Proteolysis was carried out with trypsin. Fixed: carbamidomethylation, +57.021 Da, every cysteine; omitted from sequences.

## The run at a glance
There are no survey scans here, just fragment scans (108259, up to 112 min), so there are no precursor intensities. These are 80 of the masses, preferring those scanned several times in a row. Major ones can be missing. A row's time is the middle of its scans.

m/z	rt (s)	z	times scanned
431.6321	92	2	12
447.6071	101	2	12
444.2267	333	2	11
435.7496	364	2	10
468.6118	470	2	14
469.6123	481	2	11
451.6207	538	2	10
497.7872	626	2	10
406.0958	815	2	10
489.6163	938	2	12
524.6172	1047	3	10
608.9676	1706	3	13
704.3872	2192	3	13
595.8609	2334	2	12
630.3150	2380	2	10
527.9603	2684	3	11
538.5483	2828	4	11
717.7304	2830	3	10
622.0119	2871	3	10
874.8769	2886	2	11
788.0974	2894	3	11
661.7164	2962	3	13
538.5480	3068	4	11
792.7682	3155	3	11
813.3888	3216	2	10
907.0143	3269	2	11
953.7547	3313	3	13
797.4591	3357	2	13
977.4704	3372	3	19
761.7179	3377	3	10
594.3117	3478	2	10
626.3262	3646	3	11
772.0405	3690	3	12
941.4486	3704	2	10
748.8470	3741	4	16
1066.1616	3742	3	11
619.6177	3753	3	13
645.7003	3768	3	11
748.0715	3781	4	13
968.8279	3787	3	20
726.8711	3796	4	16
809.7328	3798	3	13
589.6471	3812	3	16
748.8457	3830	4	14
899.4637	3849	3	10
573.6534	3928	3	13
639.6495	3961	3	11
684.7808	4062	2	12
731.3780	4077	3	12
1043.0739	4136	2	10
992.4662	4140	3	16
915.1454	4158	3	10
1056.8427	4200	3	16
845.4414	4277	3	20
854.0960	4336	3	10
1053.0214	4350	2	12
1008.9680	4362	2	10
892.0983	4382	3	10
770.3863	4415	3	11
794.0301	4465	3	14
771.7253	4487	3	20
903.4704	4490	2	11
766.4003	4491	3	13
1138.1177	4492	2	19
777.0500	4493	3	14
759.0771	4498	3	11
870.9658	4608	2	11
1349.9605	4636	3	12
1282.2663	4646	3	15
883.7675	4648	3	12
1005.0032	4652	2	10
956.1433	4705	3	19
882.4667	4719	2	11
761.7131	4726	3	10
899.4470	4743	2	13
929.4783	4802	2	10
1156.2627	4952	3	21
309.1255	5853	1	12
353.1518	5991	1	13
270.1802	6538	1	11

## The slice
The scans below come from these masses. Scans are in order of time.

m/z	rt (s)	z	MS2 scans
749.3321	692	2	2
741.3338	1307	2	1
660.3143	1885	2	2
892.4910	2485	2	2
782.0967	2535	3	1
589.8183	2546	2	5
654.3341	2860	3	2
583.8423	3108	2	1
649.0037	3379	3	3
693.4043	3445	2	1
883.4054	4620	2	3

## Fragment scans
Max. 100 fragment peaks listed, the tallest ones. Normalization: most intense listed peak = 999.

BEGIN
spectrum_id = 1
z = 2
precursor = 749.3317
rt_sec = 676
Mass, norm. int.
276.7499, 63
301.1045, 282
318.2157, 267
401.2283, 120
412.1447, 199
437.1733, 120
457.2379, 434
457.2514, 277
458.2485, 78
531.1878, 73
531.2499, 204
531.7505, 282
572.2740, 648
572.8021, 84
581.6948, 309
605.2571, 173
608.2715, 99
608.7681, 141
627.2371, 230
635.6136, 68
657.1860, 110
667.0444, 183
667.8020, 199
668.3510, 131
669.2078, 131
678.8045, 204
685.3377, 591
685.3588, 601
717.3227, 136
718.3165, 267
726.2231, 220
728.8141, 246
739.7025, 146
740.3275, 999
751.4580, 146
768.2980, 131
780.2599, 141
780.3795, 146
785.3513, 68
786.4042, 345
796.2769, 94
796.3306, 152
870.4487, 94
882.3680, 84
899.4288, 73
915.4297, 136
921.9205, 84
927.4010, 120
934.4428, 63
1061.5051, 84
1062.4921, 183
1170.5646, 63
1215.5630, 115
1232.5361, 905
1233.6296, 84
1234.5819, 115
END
Peak annotations: y4+ = 457.2514, y5+ +D = 572.2740, y6+ +L = 685.3588, y7+ +T = 786.4042, y9+ +QM[Oxidation] = 1061.5051, y9++ = 531.2499, y12++ +TGD = 667.8020, b4+ = 437.1733, y8-H2O+ = 915.4297, y11-H2O+ = 1215.5630, y11-H2O++ = 608.2715, y11-NH3++ = 608.7681, b7-NH3+ = 796.2769, precursor-H2O++ = 740.3275
Best hit: YTGDQM[Oxidation]TLDGPQR
Match confidence: confident

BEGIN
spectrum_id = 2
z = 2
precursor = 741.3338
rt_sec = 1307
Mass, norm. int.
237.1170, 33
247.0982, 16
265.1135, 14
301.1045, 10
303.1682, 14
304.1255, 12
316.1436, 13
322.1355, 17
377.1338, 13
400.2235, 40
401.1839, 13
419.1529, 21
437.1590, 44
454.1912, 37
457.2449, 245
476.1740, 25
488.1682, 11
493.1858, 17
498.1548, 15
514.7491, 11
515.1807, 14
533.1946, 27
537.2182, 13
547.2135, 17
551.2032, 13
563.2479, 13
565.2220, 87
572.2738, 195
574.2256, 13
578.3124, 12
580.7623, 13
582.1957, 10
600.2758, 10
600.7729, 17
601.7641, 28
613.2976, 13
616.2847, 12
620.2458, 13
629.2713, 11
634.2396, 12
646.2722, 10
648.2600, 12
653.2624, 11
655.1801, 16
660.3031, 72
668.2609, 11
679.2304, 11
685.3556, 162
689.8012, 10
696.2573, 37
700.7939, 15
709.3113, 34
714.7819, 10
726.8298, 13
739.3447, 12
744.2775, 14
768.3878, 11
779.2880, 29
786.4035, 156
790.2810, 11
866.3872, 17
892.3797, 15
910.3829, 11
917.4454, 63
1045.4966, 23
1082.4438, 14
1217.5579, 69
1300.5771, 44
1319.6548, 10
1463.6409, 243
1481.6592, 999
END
Against scan 1, the neutral mass is about 16.00 Da lighter. Recurring here: scan 1's y4+, y5+, y6+ and y7+. Moved by the same mass: scan 1's y9+ to 1045.4966.
Peak annotations: y2+ +QR = 303.1682, y3+ +P = 400.2235, y4+ +G = 457.2449, y5+ +D = 572.2738, y6+ +L = 685.3556, y7+ +T = 786.4035, y8+ +M = 917.4454, y9+ +Q = 1045.4966, y10++ +D = 580.7623, y11+ +G = 1217.5579, b2+ +YT = 265.1135, b3+ +G = 322.1355, b4+ +D = 437.1590, b5+ +Q = 565.2220, b6+ +M = 696.2573, b8+ +TL = 910.3829, b10+ +DG = 1082.4438, y7-H2O+ = 768.3878, y9-NH3++ = 514.7491, y11-H2O++ = 600.2758, y11-NH3++ = 600.7729, y12-H2O+ = 1300.5771, b3-H2O+ = 304.1255, b4-H2O+ = 419.1529, b5-H2O+ = 547.2135, b6-NH3+ = 679.2304, b7-H2O+ = 779.2880, b8-H2O+ = 892.3797, a2+ = 237.1170, a6+ = 668.2609, precursor+ = 1481.6592, int DQMT = 476.1740
Best hit: YTGDQMTLDGPQR
Match confidence: confident

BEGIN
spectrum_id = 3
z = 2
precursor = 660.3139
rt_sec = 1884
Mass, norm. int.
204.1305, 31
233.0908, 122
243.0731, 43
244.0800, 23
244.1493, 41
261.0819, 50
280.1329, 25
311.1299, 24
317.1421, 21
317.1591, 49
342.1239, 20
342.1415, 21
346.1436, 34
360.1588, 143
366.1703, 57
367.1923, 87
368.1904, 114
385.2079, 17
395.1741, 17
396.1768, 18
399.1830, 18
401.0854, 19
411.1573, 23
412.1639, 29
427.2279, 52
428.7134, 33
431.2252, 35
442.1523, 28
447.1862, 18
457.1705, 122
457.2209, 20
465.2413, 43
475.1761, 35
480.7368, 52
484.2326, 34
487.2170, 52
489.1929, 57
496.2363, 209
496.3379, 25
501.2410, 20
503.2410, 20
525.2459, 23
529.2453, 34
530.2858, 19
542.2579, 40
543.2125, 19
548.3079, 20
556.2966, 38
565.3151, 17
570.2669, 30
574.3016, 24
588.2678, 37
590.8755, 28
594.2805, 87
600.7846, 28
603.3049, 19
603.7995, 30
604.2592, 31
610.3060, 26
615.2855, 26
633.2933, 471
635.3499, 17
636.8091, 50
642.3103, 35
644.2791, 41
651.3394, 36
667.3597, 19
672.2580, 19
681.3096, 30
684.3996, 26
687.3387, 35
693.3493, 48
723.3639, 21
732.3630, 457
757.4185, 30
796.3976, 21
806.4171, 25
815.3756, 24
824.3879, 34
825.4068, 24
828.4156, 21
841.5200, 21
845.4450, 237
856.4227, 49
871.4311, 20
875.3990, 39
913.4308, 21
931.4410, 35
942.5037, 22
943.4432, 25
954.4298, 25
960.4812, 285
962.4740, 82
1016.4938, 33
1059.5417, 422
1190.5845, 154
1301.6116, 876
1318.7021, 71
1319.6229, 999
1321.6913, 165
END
Peak annotations: y2+ +GK = 204.1305, y3+ +Y = 367.1923, y4+ +E = 496.2363, y5+ +H = 633.2933, y5++ = 317.1591, y6+ +V = 732.3630, y7+ +I = 845.4450, y8+ +D = 960.4812, y8++ = 480.7368, y9+ +V = 1059.5417, y9++ = 530.2858, y10+ +M = 1190.5845, b3+ +EMV = 360.1588, b4+ +D = 475.1761, b5+ +I = 588.2678, b6+ +V = 687.3387, b7+ +H = 824.3879, y5-H2O+ = 615.2855, y7-NH3+ = 828.4156, y8-NH3+ = 943.4432, b3-H2O+ = 342.1415, b4-H2O+ = 457.1705, b5-H2O+ = 570.2669, a2+ = 233.0908, a4+ = 447.1862, a7+ = 796.3976, precursor+ = 1319.6229, int MVD = 346.1436, int DIVH = 465.2413
Best hit: EMVDIVHEYGK
Match confidence: confident

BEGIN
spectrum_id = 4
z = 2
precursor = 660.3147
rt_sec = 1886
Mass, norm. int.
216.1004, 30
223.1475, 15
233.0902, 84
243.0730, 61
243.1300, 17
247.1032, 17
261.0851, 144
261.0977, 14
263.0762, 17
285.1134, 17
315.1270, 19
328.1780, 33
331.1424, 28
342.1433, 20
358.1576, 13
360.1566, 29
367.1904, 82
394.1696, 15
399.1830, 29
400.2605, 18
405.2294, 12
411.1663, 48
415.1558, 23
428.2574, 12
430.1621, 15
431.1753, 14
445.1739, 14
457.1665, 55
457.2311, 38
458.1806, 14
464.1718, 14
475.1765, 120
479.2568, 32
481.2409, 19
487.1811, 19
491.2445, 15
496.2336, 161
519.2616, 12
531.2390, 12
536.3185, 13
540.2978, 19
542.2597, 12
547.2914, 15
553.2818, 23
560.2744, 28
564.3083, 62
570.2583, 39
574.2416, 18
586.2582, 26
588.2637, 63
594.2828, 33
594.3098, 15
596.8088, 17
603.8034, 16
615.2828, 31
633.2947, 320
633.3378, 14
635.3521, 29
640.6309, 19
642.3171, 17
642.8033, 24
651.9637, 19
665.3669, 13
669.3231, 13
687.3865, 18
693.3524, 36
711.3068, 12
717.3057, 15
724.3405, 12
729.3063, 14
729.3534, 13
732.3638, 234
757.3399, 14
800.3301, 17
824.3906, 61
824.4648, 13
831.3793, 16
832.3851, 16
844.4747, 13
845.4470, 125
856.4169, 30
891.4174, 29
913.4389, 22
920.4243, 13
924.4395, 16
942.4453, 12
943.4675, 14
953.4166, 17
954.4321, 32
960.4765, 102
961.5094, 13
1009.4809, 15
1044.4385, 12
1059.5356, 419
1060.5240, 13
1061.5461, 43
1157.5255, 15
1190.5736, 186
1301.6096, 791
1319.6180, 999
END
Same precursor as scan 3 and at about the same time. The peaks in common include that scan's y3+, y4+, y5+, y6+, y7+, y8+, y9+ and y10+.
Peak annotations: y3+ +YGK = 367.1904, y4+ +E = 496.2336, y5+ +H = 633.2947, y6+ +V = 732.3638, y7+ +I = 845.4470, y8+ +D = 960.4765, y9+ +V = 1059.5356, y10+ +M = 1190.5736, b2+ +EM = 261.0851, b3+ +V = 360.1566, b4+ +D = 475.1765, b5+ +I = 588.2637, b7+ +VH = 824.3906, b8+ +E = 953.4166, y5-H2O+ = 615.2828, y8-H2O+ = 942.4453, b2-H2O+ = 243.0730, b3-H2O+ = 342.1433, b4-H2O+ = 457.1665, b5-H2O+ = 570.2583, b6-H2O+ = 669.3231, a2+ = 233.0902, precursor+ = 1319.6180, int IVHE = 479.2568
Best hit: EMVDIVHEYGK
Match confidence: confident

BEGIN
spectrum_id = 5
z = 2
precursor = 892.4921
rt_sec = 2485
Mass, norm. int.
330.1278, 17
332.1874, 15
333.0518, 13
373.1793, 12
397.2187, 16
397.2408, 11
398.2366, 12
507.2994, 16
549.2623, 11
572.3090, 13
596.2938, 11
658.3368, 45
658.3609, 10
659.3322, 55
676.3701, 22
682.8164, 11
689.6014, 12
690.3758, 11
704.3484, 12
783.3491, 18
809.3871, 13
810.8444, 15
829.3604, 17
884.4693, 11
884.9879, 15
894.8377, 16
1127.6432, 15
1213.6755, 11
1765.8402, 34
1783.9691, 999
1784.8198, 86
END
Peak annotations: y4+ = 332.1874, y8+ = 704.3484, y13+ = 1213.6755, b3+ +AEE = 330.1278, b6+ +LKS = 658.3368, precursor+ = 1783.9691
Best hit: AEELKSPVILGVSEGAGK
Match confidence: likely

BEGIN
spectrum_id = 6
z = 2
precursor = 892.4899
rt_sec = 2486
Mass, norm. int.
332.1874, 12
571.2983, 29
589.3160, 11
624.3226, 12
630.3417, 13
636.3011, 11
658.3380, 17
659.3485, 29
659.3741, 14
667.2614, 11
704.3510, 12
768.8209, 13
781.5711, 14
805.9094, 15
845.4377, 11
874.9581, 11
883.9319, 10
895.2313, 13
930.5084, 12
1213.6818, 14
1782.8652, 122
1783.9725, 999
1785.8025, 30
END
Peak annotations: y4+ = 332.1874, y8+ = 704.3510, y10+ +IL = 930.5084, y13+ +SPV = 1213.6818, b5+ = 571.2983, b6+ +S = 658.3380, a6+ = 630.3417
Best hit: AEELKSPVILGVSEGAGK
Match confidence: probable

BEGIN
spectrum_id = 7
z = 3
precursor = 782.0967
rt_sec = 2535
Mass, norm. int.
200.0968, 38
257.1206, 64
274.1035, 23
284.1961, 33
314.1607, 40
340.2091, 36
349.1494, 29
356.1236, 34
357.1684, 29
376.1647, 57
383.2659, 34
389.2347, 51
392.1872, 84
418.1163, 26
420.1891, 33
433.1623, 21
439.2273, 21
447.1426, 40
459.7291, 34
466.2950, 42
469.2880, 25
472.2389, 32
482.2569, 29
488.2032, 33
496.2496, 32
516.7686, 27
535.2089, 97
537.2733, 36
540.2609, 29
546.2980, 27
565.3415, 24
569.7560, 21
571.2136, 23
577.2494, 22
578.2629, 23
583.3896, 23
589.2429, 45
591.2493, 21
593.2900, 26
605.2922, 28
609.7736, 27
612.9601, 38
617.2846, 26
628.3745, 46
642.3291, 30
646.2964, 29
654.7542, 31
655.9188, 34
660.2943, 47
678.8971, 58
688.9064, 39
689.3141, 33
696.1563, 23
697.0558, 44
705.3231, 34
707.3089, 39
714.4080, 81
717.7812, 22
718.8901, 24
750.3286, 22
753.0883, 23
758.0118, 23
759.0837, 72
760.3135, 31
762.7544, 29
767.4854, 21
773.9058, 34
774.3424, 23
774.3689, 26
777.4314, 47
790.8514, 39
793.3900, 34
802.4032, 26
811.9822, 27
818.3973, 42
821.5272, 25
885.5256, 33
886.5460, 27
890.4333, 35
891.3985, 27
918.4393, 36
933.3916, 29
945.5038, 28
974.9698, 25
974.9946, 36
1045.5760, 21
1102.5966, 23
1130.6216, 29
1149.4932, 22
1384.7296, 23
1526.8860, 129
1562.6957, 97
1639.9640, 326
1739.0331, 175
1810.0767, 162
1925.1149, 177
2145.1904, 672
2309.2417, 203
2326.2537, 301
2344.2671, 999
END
Peak annotations: y3+ +LEK = 389.2347, y8+ = 885.5256, y12++ = 628.3745, y13++ +T = 678.8971, y14++ +A = 714.4080, y15+ +V = 1526.8860, y16+ +I = 1639.9640, y17+ +V = 1739.0331, y18+ +A = 1810.0767, y19+ +D = 1925.1149, y21+ +GY = 2145.1904, b3+ +AQG = 257.1206, b4+ +Y = 420.1891, b5+ +D = 535.2089, b7+ +AV = 705.3231, b8+ +I = 818.3973, y16-NH3++ = 811.9822, precursor+ = 2344.2671, int AVI = 284.1961, int QGY = 349.1494, int AVIV = 383.2659
Best hit: AQGYDAVIVATGANKPGTLKLEK
Match confidence: confident

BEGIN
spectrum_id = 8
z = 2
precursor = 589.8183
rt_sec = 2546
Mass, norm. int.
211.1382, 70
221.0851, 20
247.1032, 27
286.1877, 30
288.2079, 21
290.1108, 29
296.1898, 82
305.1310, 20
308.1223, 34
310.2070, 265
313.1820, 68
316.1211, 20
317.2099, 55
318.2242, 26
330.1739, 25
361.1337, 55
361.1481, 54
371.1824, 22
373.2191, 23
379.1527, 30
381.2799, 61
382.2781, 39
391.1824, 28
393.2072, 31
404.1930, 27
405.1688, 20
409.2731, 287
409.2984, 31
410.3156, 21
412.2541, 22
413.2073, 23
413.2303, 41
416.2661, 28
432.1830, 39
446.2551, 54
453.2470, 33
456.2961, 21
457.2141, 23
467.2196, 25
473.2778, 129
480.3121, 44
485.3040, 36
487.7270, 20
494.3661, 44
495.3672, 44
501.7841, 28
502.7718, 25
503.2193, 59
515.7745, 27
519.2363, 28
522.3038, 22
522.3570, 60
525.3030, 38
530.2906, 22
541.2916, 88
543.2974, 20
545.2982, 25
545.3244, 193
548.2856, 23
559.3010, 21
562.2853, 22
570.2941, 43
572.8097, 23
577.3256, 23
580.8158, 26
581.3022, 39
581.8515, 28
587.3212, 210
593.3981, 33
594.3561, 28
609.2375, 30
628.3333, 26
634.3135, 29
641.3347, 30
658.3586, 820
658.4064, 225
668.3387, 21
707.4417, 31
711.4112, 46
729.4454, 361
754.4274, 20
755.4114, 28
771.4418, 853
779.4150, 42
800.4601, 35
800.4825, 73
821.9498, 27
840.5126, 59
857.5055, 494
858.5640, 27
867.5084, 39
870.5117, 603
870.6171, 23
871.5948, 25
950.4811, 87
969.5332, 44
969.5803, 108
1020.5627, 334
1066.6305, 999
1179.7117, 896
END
Peak annotations: y4+ = 446.2551, y5+ +V = 545.3244, y6+ +L = 658.4064, y7+ +A = 729.4454, y8+ +A = 800.4825, y9+ +G = 857.5055, y10+ +Y = 1020.5627, b4+ = 379.1527, b7+ +AAL = 634.3135, y10-H2O++ = 501.7841, y11-H2O++ = 545.2982, b4-H2O+ = 361.1481, b5-H2O+ = 432.1830, b6-H2O+ = 503.2193, precursor-H2O++ = 580.8158, precursor-NH3++ = 581.3022, int SYG-H2O = 290.1108, int SYG = 308.1223, int GAAL = 313.1820
Best hit: ASYGAALVELGK
Match confidence: confident
Probable second peptide in the scan: LPVVLANGQIR, charge 2, m/z 590.36; its peaks: b3+ = 310.2070, y4+ = 473.2778, b5+ = 522.3570, y5+ = 587.3212, b6+ = 593.3981, y6+ = 658.3586, b7+ = 707.4417, y7+ = 771.4418, y8+ = 870.5117, y9+ = 969.5803, y10+ = 1066.6305

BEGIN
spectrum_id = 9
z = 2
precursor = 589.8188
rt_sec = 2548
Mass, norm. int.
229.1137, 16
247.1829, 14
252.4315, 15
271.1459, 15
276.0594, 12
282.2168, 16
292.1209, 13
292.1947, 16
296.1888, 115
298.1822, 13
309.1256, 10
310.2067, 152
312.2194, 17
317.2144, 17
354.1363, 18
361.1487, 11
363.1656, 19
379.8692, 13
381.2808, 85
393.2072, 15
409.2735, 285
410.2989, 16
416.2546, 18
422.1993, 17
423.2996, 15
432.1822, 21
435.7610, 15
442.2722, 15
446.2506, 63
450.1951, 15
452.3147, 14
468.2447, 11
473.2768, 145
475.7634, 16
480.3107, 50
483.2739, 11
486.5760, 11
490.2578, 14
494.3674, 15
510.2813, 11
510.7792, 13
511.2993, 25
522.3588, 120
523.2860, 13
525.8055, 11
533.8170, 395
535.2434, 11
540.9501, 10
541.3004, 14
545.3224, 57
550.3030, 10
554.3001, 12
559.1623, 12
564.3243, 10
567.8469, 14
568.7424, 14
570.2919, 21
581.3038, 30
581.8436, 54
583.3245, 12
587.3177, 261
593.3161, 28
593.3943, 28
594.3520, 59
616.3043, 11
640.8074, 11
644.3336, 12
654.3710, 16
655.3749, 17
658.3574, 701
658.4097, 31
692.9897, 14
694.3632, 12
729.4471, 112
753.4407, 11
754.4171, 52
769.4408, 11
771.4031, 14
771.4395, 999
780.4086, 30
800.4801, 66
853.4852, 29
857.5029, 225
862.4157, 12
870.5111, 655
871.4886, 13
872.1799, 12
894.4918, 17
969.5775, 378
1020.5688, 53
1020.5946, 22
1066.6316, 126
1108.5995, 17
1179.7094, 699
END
Same precursor as scan 8 and at about the same time. Recurring here: scan 8's y4+, y5+, y6+, y7+, y8+, y9+ and y10+.
Peak annotations: y3+ +LGK = 317.2144, y4+ +E = 446.2506, y5+ +V = 545.3224, y6+ +L = 658.4097, y7+ +A = 729.4471, y8+ +A = 800.4801, y9+ +G = 857.5029, y10+ +Y = 1020.5688, y10++ = 510.7792, y11++ +S = 554.3001, b5+ = 450.1951, b9+ = 862.4157, b4-H2O+ = 361.1487, b5-H2O+ = 432.1822, b7-H2O+ = 616.3043, a5+ = 422.1993, precursor-NH3++ = 581.3038
Best hit: ASYGAALVELGK
Match confidence: probable
Probable second peptide in the scan: LPVVLANGQIR, charge 2, m/z 590.36; its peaks: y4+ = 473.2768, b5+ = 522.3588, y5+ = 587.3177, b6+ = 593.3943, y6+ = 658.3574, y7+ = 771.4395, y8+ = 870.5111, y9+ = 969.5775, y10+ = 1066.6316

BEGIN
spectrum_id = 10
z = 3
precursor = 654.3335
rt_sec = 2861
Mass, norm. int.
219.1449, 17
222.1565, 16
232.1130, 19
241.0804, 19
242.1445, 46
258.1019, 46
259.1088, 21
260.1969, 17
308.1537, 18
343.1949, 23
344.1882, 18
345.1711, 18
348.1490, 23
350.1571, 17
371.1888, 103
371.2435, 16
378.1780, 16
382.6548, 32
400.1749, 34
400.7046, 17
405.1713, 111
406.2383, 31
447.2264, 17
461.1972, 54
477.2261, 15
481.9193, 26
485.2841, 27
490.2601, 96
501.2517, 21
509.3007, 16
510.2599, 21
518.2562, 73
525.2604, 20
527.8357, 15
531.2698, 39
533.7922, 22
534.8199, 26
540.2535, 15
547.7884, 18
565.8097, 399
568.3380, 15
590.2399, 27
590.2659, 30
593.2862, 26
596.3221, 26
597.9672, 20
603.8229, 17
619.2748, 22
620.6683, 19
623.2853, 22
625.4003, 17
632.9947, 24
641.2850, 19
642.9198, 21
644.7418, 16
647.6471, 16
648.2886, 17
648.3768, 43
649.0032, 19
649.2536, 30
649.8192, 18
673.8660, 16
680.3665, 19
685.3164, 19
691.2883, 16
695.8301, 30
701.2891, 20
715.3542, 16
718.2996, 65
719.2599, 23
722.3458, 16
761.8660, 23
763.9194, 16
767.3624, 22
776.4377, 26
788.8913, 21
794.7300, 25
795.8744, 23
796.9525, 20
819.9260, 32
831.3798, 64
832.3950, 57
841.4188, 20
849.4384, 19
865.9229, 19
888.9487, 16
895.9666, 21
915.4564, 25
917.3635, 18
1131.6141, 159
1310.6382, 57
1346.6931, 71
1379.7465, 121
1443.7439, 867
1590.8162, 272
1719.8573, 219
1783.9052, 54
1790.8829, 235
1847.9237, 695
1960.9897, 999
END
Peak annotations: y2+ +IK = 260.1969, y6+ = 648.3768, y7+ +Q = 776.4377, y10++ +PKE = 565.8097, y12+ +TD = 1346.6931, y12++ = 673.8660, y13+ +P = 1443.7439, y14+ +F = 1590.8162, y15+ +E = 1719.8573, y16+ +A = 1790.8829, y16++ = 895.9666, y17+ +G = 1847.9237, b4+ = 371.1888, b5+ +F = 518.2562, b8+ +PTD = 831.3798, b11++ +PKE = 593.2862, y13-CH4SO+ = 1379.7465, y17-CH4SO+ = 1783.9052, y17-H2O++ = 915.4564, a4+ = 343.1949, precursor+ = 1960.9897
Best hit: IGAEFPTDPKEQLM[Oxidation]GAIK
Match confidence: confident

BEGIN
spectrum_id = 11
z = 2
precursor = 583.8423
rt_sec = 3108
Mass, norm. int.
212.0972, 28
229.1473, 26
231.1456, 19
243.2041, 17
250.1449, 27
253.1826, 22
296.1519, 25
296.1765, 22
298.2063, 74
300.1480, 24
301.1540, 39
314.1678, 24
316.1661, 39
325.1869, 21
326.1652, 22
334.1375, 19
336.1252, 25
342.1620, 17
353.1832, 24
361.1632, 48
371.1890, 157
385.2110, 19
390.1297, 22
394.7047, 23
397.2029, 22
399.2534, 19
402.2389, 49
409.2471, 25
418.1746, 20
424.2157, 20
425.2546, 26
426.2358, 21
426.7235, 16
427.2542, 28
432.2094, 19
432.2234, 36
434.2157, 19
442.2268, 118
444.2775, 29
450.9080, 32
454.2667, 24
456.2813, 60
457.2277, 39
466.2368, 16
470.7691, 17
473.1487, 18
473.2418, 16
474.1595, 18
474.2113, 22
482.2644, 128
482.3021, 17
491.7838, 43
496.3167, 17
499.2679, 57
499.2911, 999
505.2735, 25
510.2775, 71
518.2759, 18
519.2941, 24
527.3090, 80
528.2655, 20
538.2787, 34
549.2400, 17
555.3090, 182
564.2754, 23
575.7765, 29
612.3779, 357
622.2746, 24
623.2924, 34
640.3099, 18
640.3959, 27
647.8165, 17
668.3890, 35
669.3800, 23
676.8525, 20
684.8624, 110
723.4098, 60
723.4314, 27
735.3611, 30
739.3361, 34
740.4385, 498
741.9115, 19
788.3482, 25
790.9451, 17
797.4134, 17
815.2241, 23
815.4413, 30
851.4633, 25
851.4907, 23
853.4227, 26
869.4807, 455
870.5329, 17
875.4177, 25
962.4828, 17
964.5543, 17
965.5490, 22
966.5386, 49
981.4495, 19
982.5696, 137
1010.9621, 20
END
Peak annotations: y3+ +NLR = 402.2389, y4+ +P = 499.2911, y5+ +I = 612.3779, y6+ +Q = 740.4385, y7+ +E = 869.4807, y8+ +L = 982.5696, y8++ = 491.7838, y9++ +A = 527.3090, b3+ +LAL = 298.2063, b4+ +E = 427.2542, b5+ +Q = 555.3090, b6+ +I = 668.3890, y3-NH3+ = 385.2110, y4-NH3+ = 482.2644, y6-NH3+ = 723.4098, y7-H2O+ = 851.4633, y7-H2O++ = 426.2358, y7-NH3++ = 426.7235, y8-H2O+ = 964.5543, y8-NH3+ = 965.5490, b4-H2O+ = 409.2471, b5-NH3+ = 538.2787, a6+ = 640.3959, int ALE = 314.1678, int IPN = 325.1869, int LEQ = 371.1890, int ALEQ = 442.2268
Best hit: LALEQIPNLR
Match confidence: confident

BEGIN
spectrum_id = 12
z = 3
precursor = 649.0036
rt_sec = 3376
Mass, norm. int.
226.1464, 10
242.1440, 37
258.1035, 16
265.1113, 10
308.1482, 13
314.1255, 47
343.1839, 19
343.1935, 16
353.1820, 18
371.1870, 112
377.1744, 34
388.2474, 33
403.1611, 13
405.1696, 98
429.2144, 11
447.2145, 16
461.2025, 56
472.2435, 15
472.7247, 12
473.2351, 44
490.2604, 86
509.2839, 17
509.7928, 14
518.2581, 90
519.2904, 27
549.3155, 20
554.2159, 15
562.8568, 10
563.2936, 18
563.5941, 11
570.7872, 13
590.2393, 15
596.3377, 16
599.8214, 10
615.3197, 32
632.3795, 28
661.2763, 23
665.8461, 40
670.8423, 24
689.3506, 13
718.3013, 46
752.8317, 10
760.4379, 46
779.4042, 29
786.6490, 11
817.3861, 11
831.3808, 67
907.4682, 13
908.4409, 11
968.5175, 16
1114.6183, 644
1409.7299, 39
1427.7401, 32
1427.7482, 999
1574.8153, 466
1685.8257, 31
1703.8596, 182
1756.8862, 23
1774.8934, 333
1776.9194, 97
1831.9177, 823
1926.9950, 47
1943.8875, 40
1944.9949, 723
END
Against scan 10, the neutral mass is about 15.99 Da lighter. Recurring here: scan 10's b4+, b5+ and b8+. Shifted by that mass: that scan's y6+ to 632.3795, y7+ to 760.4379, y13+ to 1427.7482, y14+ to 1574.8153, y15+ to 1703.8596.
Peak annotations: y4+ = 388.2474, y5+ +M = 519.2904, y6+ +L = 632.3795, y7+ +Q = 760.4379, y9++ +KE = 509.2839, y10+ +P = 1114.6183, y12++ +TD = 665.8461, y13+ +P = 1427.7482, y14+ +F = 1574.8153, y15+ +E = 1703.8596, y16+ +A = 1774.8934, y17+ +G = 1831.9177, b3+ +IGA = 242.1440, b4+ +E = 371.1870, b5+ +F = 518.2581, b6+ +P = 615.3197, b8+ +TD = 831.3808, b16+ = 1685.8257, y10-NH3++ = 549.3155, y13-H2O+ = 1409.7299, y14-NH3++ = 779.4042, y16-H2O+ = 1756.8862, y17-H2O++ = 907.4682, b4-H2O+ = 353.1820, a4+ = 343.1935, a5+ = 490.2604, precursor+ = 1944.9949, int FPTD = 461.2025, int PKEQL = 596.3377
Best hit: IGAEFPTDPKEQLMGAIK
Match confidence: confident

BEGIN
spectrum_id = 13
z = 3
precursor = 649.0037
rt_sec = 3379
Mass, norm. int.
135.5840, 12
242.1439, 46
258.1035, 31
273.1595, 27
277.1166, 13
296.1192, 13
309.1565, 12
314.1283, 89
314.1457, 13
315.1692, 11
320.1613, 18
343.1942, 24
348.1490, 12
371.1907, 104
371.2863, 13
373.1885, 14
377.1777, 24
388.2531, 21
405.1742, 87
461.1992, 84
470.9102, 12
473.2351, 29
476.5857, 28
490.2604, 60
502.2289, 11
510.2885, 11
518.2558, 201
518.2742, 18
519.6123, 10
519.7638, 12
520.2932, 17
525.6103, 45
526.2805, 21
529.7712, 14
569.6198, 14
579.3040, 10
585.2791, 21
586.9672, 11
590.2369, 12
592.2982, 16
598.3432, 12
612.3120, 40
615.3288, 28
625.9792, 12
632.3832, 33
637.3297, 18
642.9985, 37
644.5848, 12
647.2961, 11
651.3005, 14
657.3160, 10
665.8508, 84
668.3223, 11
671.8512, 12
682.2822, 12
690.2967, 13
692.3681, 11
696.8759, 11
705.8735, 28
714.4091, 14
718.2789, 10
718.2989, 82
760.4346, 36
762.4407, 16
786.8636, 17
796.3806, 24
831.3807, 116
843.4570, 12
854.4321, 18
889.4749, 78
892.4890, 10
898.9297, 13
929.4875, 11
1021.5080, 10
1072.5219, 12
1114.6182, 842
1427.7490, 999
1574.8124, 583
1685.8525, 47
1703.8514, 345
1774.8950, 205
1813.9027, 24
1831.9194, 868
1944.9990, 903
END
Same precursor as scan 12 and at about the same time. Shared peaks include scan 12's y7+, y10+, y12++, y13+, y14+, y15+, y16+ and y17+.
Peak annotations: y4+ = 388.2531, y6+ +LM = 632.3832, y7+ +Q = 760.4346, y8+ +E = 889.4749, y10+ +PK = 1114.6182, y11++ +D = 615.3288, y12++ +T = 665.8508, y13+ +P = 1427.7490, y14+ +F = 1574.8124, y15+ +E = 1703.8514, y16+ +A = 1774.8950, y17+ +G = 1831.9194, b4+ = 371.1907, b5+ +F = 518.2558, b8+ +PTD = 831.3807, b12++ = 657.3160, y13-NH3++ = 705.8735, y15-H2O+ = 1685.8525, y17-H2O+ = 1813.9027, b10-H2O++ = 519.7638, a4+ = 343.1942, a5+ = 490.2604, precursor-H2O+++ = 642.9985, precursor+ = 1944.9990, int EF = 277.1166, int QLM = 373.1885, int GAEF = 405.1742, int FPTD = 461.1992, int EQLM = 502.2289, int PTDPKE = 668.3223
Best hit: IGAEFPTDPKEQLMGAIK
Match confidence: confident

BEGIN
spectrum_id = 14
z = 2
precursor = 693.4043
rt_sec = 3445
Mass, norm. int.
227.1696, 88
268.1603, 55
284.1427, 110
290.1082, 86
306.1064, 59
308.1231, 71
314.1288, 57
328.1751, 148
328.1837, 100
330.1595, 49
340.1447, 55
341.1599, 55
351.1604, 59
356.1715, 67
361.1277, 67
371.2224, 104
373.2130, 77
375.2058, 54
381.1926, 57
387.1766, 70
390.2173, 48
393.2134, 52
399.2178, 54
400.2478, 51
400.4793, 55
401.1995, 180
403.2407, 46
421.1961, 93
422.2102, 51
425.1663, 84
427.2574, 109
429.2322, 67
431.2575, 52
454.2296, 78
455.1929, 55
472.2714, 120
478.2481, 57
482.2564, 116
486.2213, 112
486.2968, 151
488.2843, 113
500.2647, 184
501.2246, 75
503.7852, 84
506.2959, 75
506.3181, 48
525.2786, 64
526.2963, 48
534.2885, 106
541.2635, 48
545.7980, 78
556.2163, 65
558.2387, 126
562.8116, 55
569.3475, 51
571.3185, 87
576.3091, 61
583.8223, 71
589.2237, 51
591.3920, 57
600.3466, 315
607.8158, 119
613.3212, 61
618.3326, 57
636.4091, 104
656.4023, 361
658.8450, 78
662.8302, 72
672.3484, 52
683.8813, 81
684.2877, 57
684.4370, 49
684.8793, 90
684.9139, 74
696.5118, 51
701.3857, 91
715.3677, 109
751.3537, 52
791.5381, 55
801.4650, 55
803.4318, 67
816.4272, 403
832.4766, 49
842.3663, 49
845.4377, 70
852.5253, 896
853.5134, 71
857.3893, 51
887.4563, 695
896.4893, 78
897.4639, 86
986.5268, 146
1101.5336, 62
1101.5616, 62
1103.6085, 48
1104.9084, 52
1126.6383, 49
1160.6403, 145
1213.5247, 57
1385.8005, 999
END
Peak annotations: y3+ +RPT = 373.2130, y4+ +I = 486.2968, y6+ +IG = 656.4023, y8+ +PV = 852.5253, b2+ +LI = 227.1696, b4+ +GS = 371.2224, b5+ +Y = 534.2885, y5-NH3+ = 526.2963, y11-H2O++ = 571.3185, b6-H2O+ = 613.3212, precursor-NH3++ = 684.8793, precursor+ = 1385.8005
Best hit: LIGSYPVIGIRPT
Match confidence: possible

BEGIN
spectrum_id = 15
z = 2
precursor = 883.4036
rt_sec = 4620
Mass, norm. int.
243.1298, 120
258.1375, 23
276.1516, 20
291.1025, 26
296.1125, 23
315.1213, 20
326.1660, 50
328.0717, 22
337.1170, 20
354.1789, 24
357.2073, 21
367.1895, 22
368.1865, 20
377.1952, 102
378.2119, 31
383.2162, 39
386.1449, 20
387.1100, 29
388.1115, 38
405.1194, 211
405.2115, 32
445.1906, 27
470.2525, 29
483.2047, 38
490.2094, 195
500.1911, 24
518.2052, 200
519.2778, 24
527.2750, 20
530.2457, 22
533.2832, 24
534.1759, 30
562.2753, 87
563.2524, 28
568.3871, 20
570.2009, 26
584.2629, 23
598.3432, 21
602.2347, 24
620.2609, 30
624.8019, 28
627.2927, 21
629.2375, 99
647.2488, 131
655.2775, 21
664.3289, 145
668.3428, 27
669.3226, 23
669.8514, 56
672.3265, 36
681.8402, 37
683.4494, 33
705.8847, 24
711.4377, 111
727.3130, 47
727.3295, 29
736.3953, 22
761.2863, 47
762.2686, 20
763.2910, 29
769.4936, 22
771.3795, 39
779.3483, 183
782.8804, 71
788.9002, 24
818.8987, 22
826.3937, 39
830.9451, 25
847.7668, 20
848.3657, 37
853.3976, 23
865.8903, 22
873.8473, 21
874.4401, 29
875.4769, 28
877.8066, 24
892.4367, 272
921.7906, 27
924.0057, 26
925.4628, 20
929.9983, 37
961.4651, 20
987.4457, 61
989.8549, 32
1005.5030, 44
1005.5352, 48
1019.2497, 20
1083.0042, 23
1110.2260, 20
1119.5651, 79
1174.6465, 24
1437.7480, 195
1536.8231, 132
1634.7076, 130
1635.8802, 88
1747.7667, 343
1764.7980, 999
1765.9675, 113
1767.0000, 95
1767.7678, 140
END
Peak annotations: y2+ +EK = 276.1516, y3+ +T = 377.1952, y5+ +TW = 664.3289, y6+ +D = 779.3483, y7+ +L = 892.4367, y8+ +I = 1005.5352, y9+ +N = 1119.5651, y10++ +E = 624.8019, b4+ = 405.1194, b5+ +I = 518.2052, b6+ +E = 647.2488, b7+ +N = 761.2863, b9+ +IL = 987.4457, y2-H2O+ = 258.1375, y7-H2O+ = 874.4401, y11-H2O++ = 672.3265, b4-H2O+ = 387.1100, b5-H2O+ = 500.1911, b6-H2O+ = 629.2375, a5+ = 490.2094, int SDIE = 445.1906
Best hit: SDSDIENILDTWTEK
Match confidence: confident

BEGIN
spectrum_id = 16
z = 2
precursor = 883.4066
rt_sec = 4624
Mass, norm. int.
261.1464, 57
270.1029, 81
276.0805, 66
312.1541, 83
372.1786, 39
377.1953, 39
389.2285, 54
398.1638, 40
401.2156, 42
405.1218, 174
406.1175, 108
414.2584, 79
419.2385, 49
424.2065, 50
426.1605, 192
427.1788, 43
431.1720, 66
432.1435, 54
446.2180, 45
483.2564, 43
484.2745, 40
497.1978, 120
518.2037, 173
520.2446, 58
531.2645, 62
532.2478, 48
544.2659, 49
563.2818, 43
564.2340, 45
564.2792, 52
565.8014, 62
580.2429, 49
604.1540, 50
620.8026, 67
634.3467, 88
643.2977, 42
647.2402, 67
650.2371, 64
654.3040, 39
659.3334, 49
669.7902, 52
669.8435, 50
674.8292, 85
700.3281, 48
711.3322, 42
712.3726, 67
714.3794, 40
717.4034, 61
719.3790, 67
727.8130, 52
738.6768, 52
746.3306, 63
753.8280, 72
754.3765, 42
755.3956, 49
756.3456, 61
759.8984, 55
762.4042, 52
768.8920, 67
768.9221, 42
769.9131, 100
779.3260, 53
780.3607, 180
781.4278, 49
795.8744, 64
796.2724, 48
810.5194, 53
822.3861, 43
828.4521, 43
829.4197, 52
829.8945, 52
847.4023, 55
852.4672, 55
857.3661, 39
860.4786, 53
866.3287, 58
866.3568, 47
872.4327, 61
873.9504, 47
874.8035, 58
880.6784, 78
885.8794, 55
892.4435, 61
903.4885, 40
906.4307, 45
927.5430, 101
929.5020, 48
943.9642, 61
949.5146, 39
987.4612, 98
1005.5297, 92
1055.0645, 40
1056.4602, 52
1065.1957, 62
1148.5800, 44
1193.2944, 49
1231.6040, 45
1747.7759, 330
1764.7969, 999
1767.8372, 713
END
The same precursor as scan 15 and at about the same time. Shared peaks include that scan's b4+, b5+, b6+, b9+, y7+ and y8+.
Peak annotations: y4+ = 563.2818, y7+ +LDT = 892.4435, y8+ +I = 1005.5297, b4+ = 405.1218, b5+ +I = 518.2037, b6+ +E = 647.2402, b9+ +NIL = 987.4612, y10-NH3+ = 1231.6040, b8-NH3+ = 857.3661
Best hit: SDSDIENILDTWTEK
Match confidence: probable

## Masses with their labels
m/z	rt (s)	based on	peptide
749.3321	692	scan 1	YTGDQM[Oxidation]TLDGPQR
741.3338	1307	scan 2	YTGDQMTLDGPQR
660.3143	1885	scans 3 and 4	EMVDIVHEYGK
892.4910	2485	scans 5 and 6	AEELKSPVILGVSEGAGK
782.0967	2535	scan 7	AQGYDAVIVATGANKPGTLKLEK
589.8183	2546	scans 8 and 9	ASYGAALVELGK
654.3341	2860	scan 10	IGAEFPTDPKEQLM[Oxidation]GAIK
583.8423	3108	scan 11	LALEQIPNLR
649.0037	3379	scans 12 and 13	IGAEFPTDPKEQLMGAIK
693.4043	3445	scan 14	LIGSYPVIGIRPT (uncertain)
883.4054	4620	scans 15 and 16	SDSDIENILDTWTEK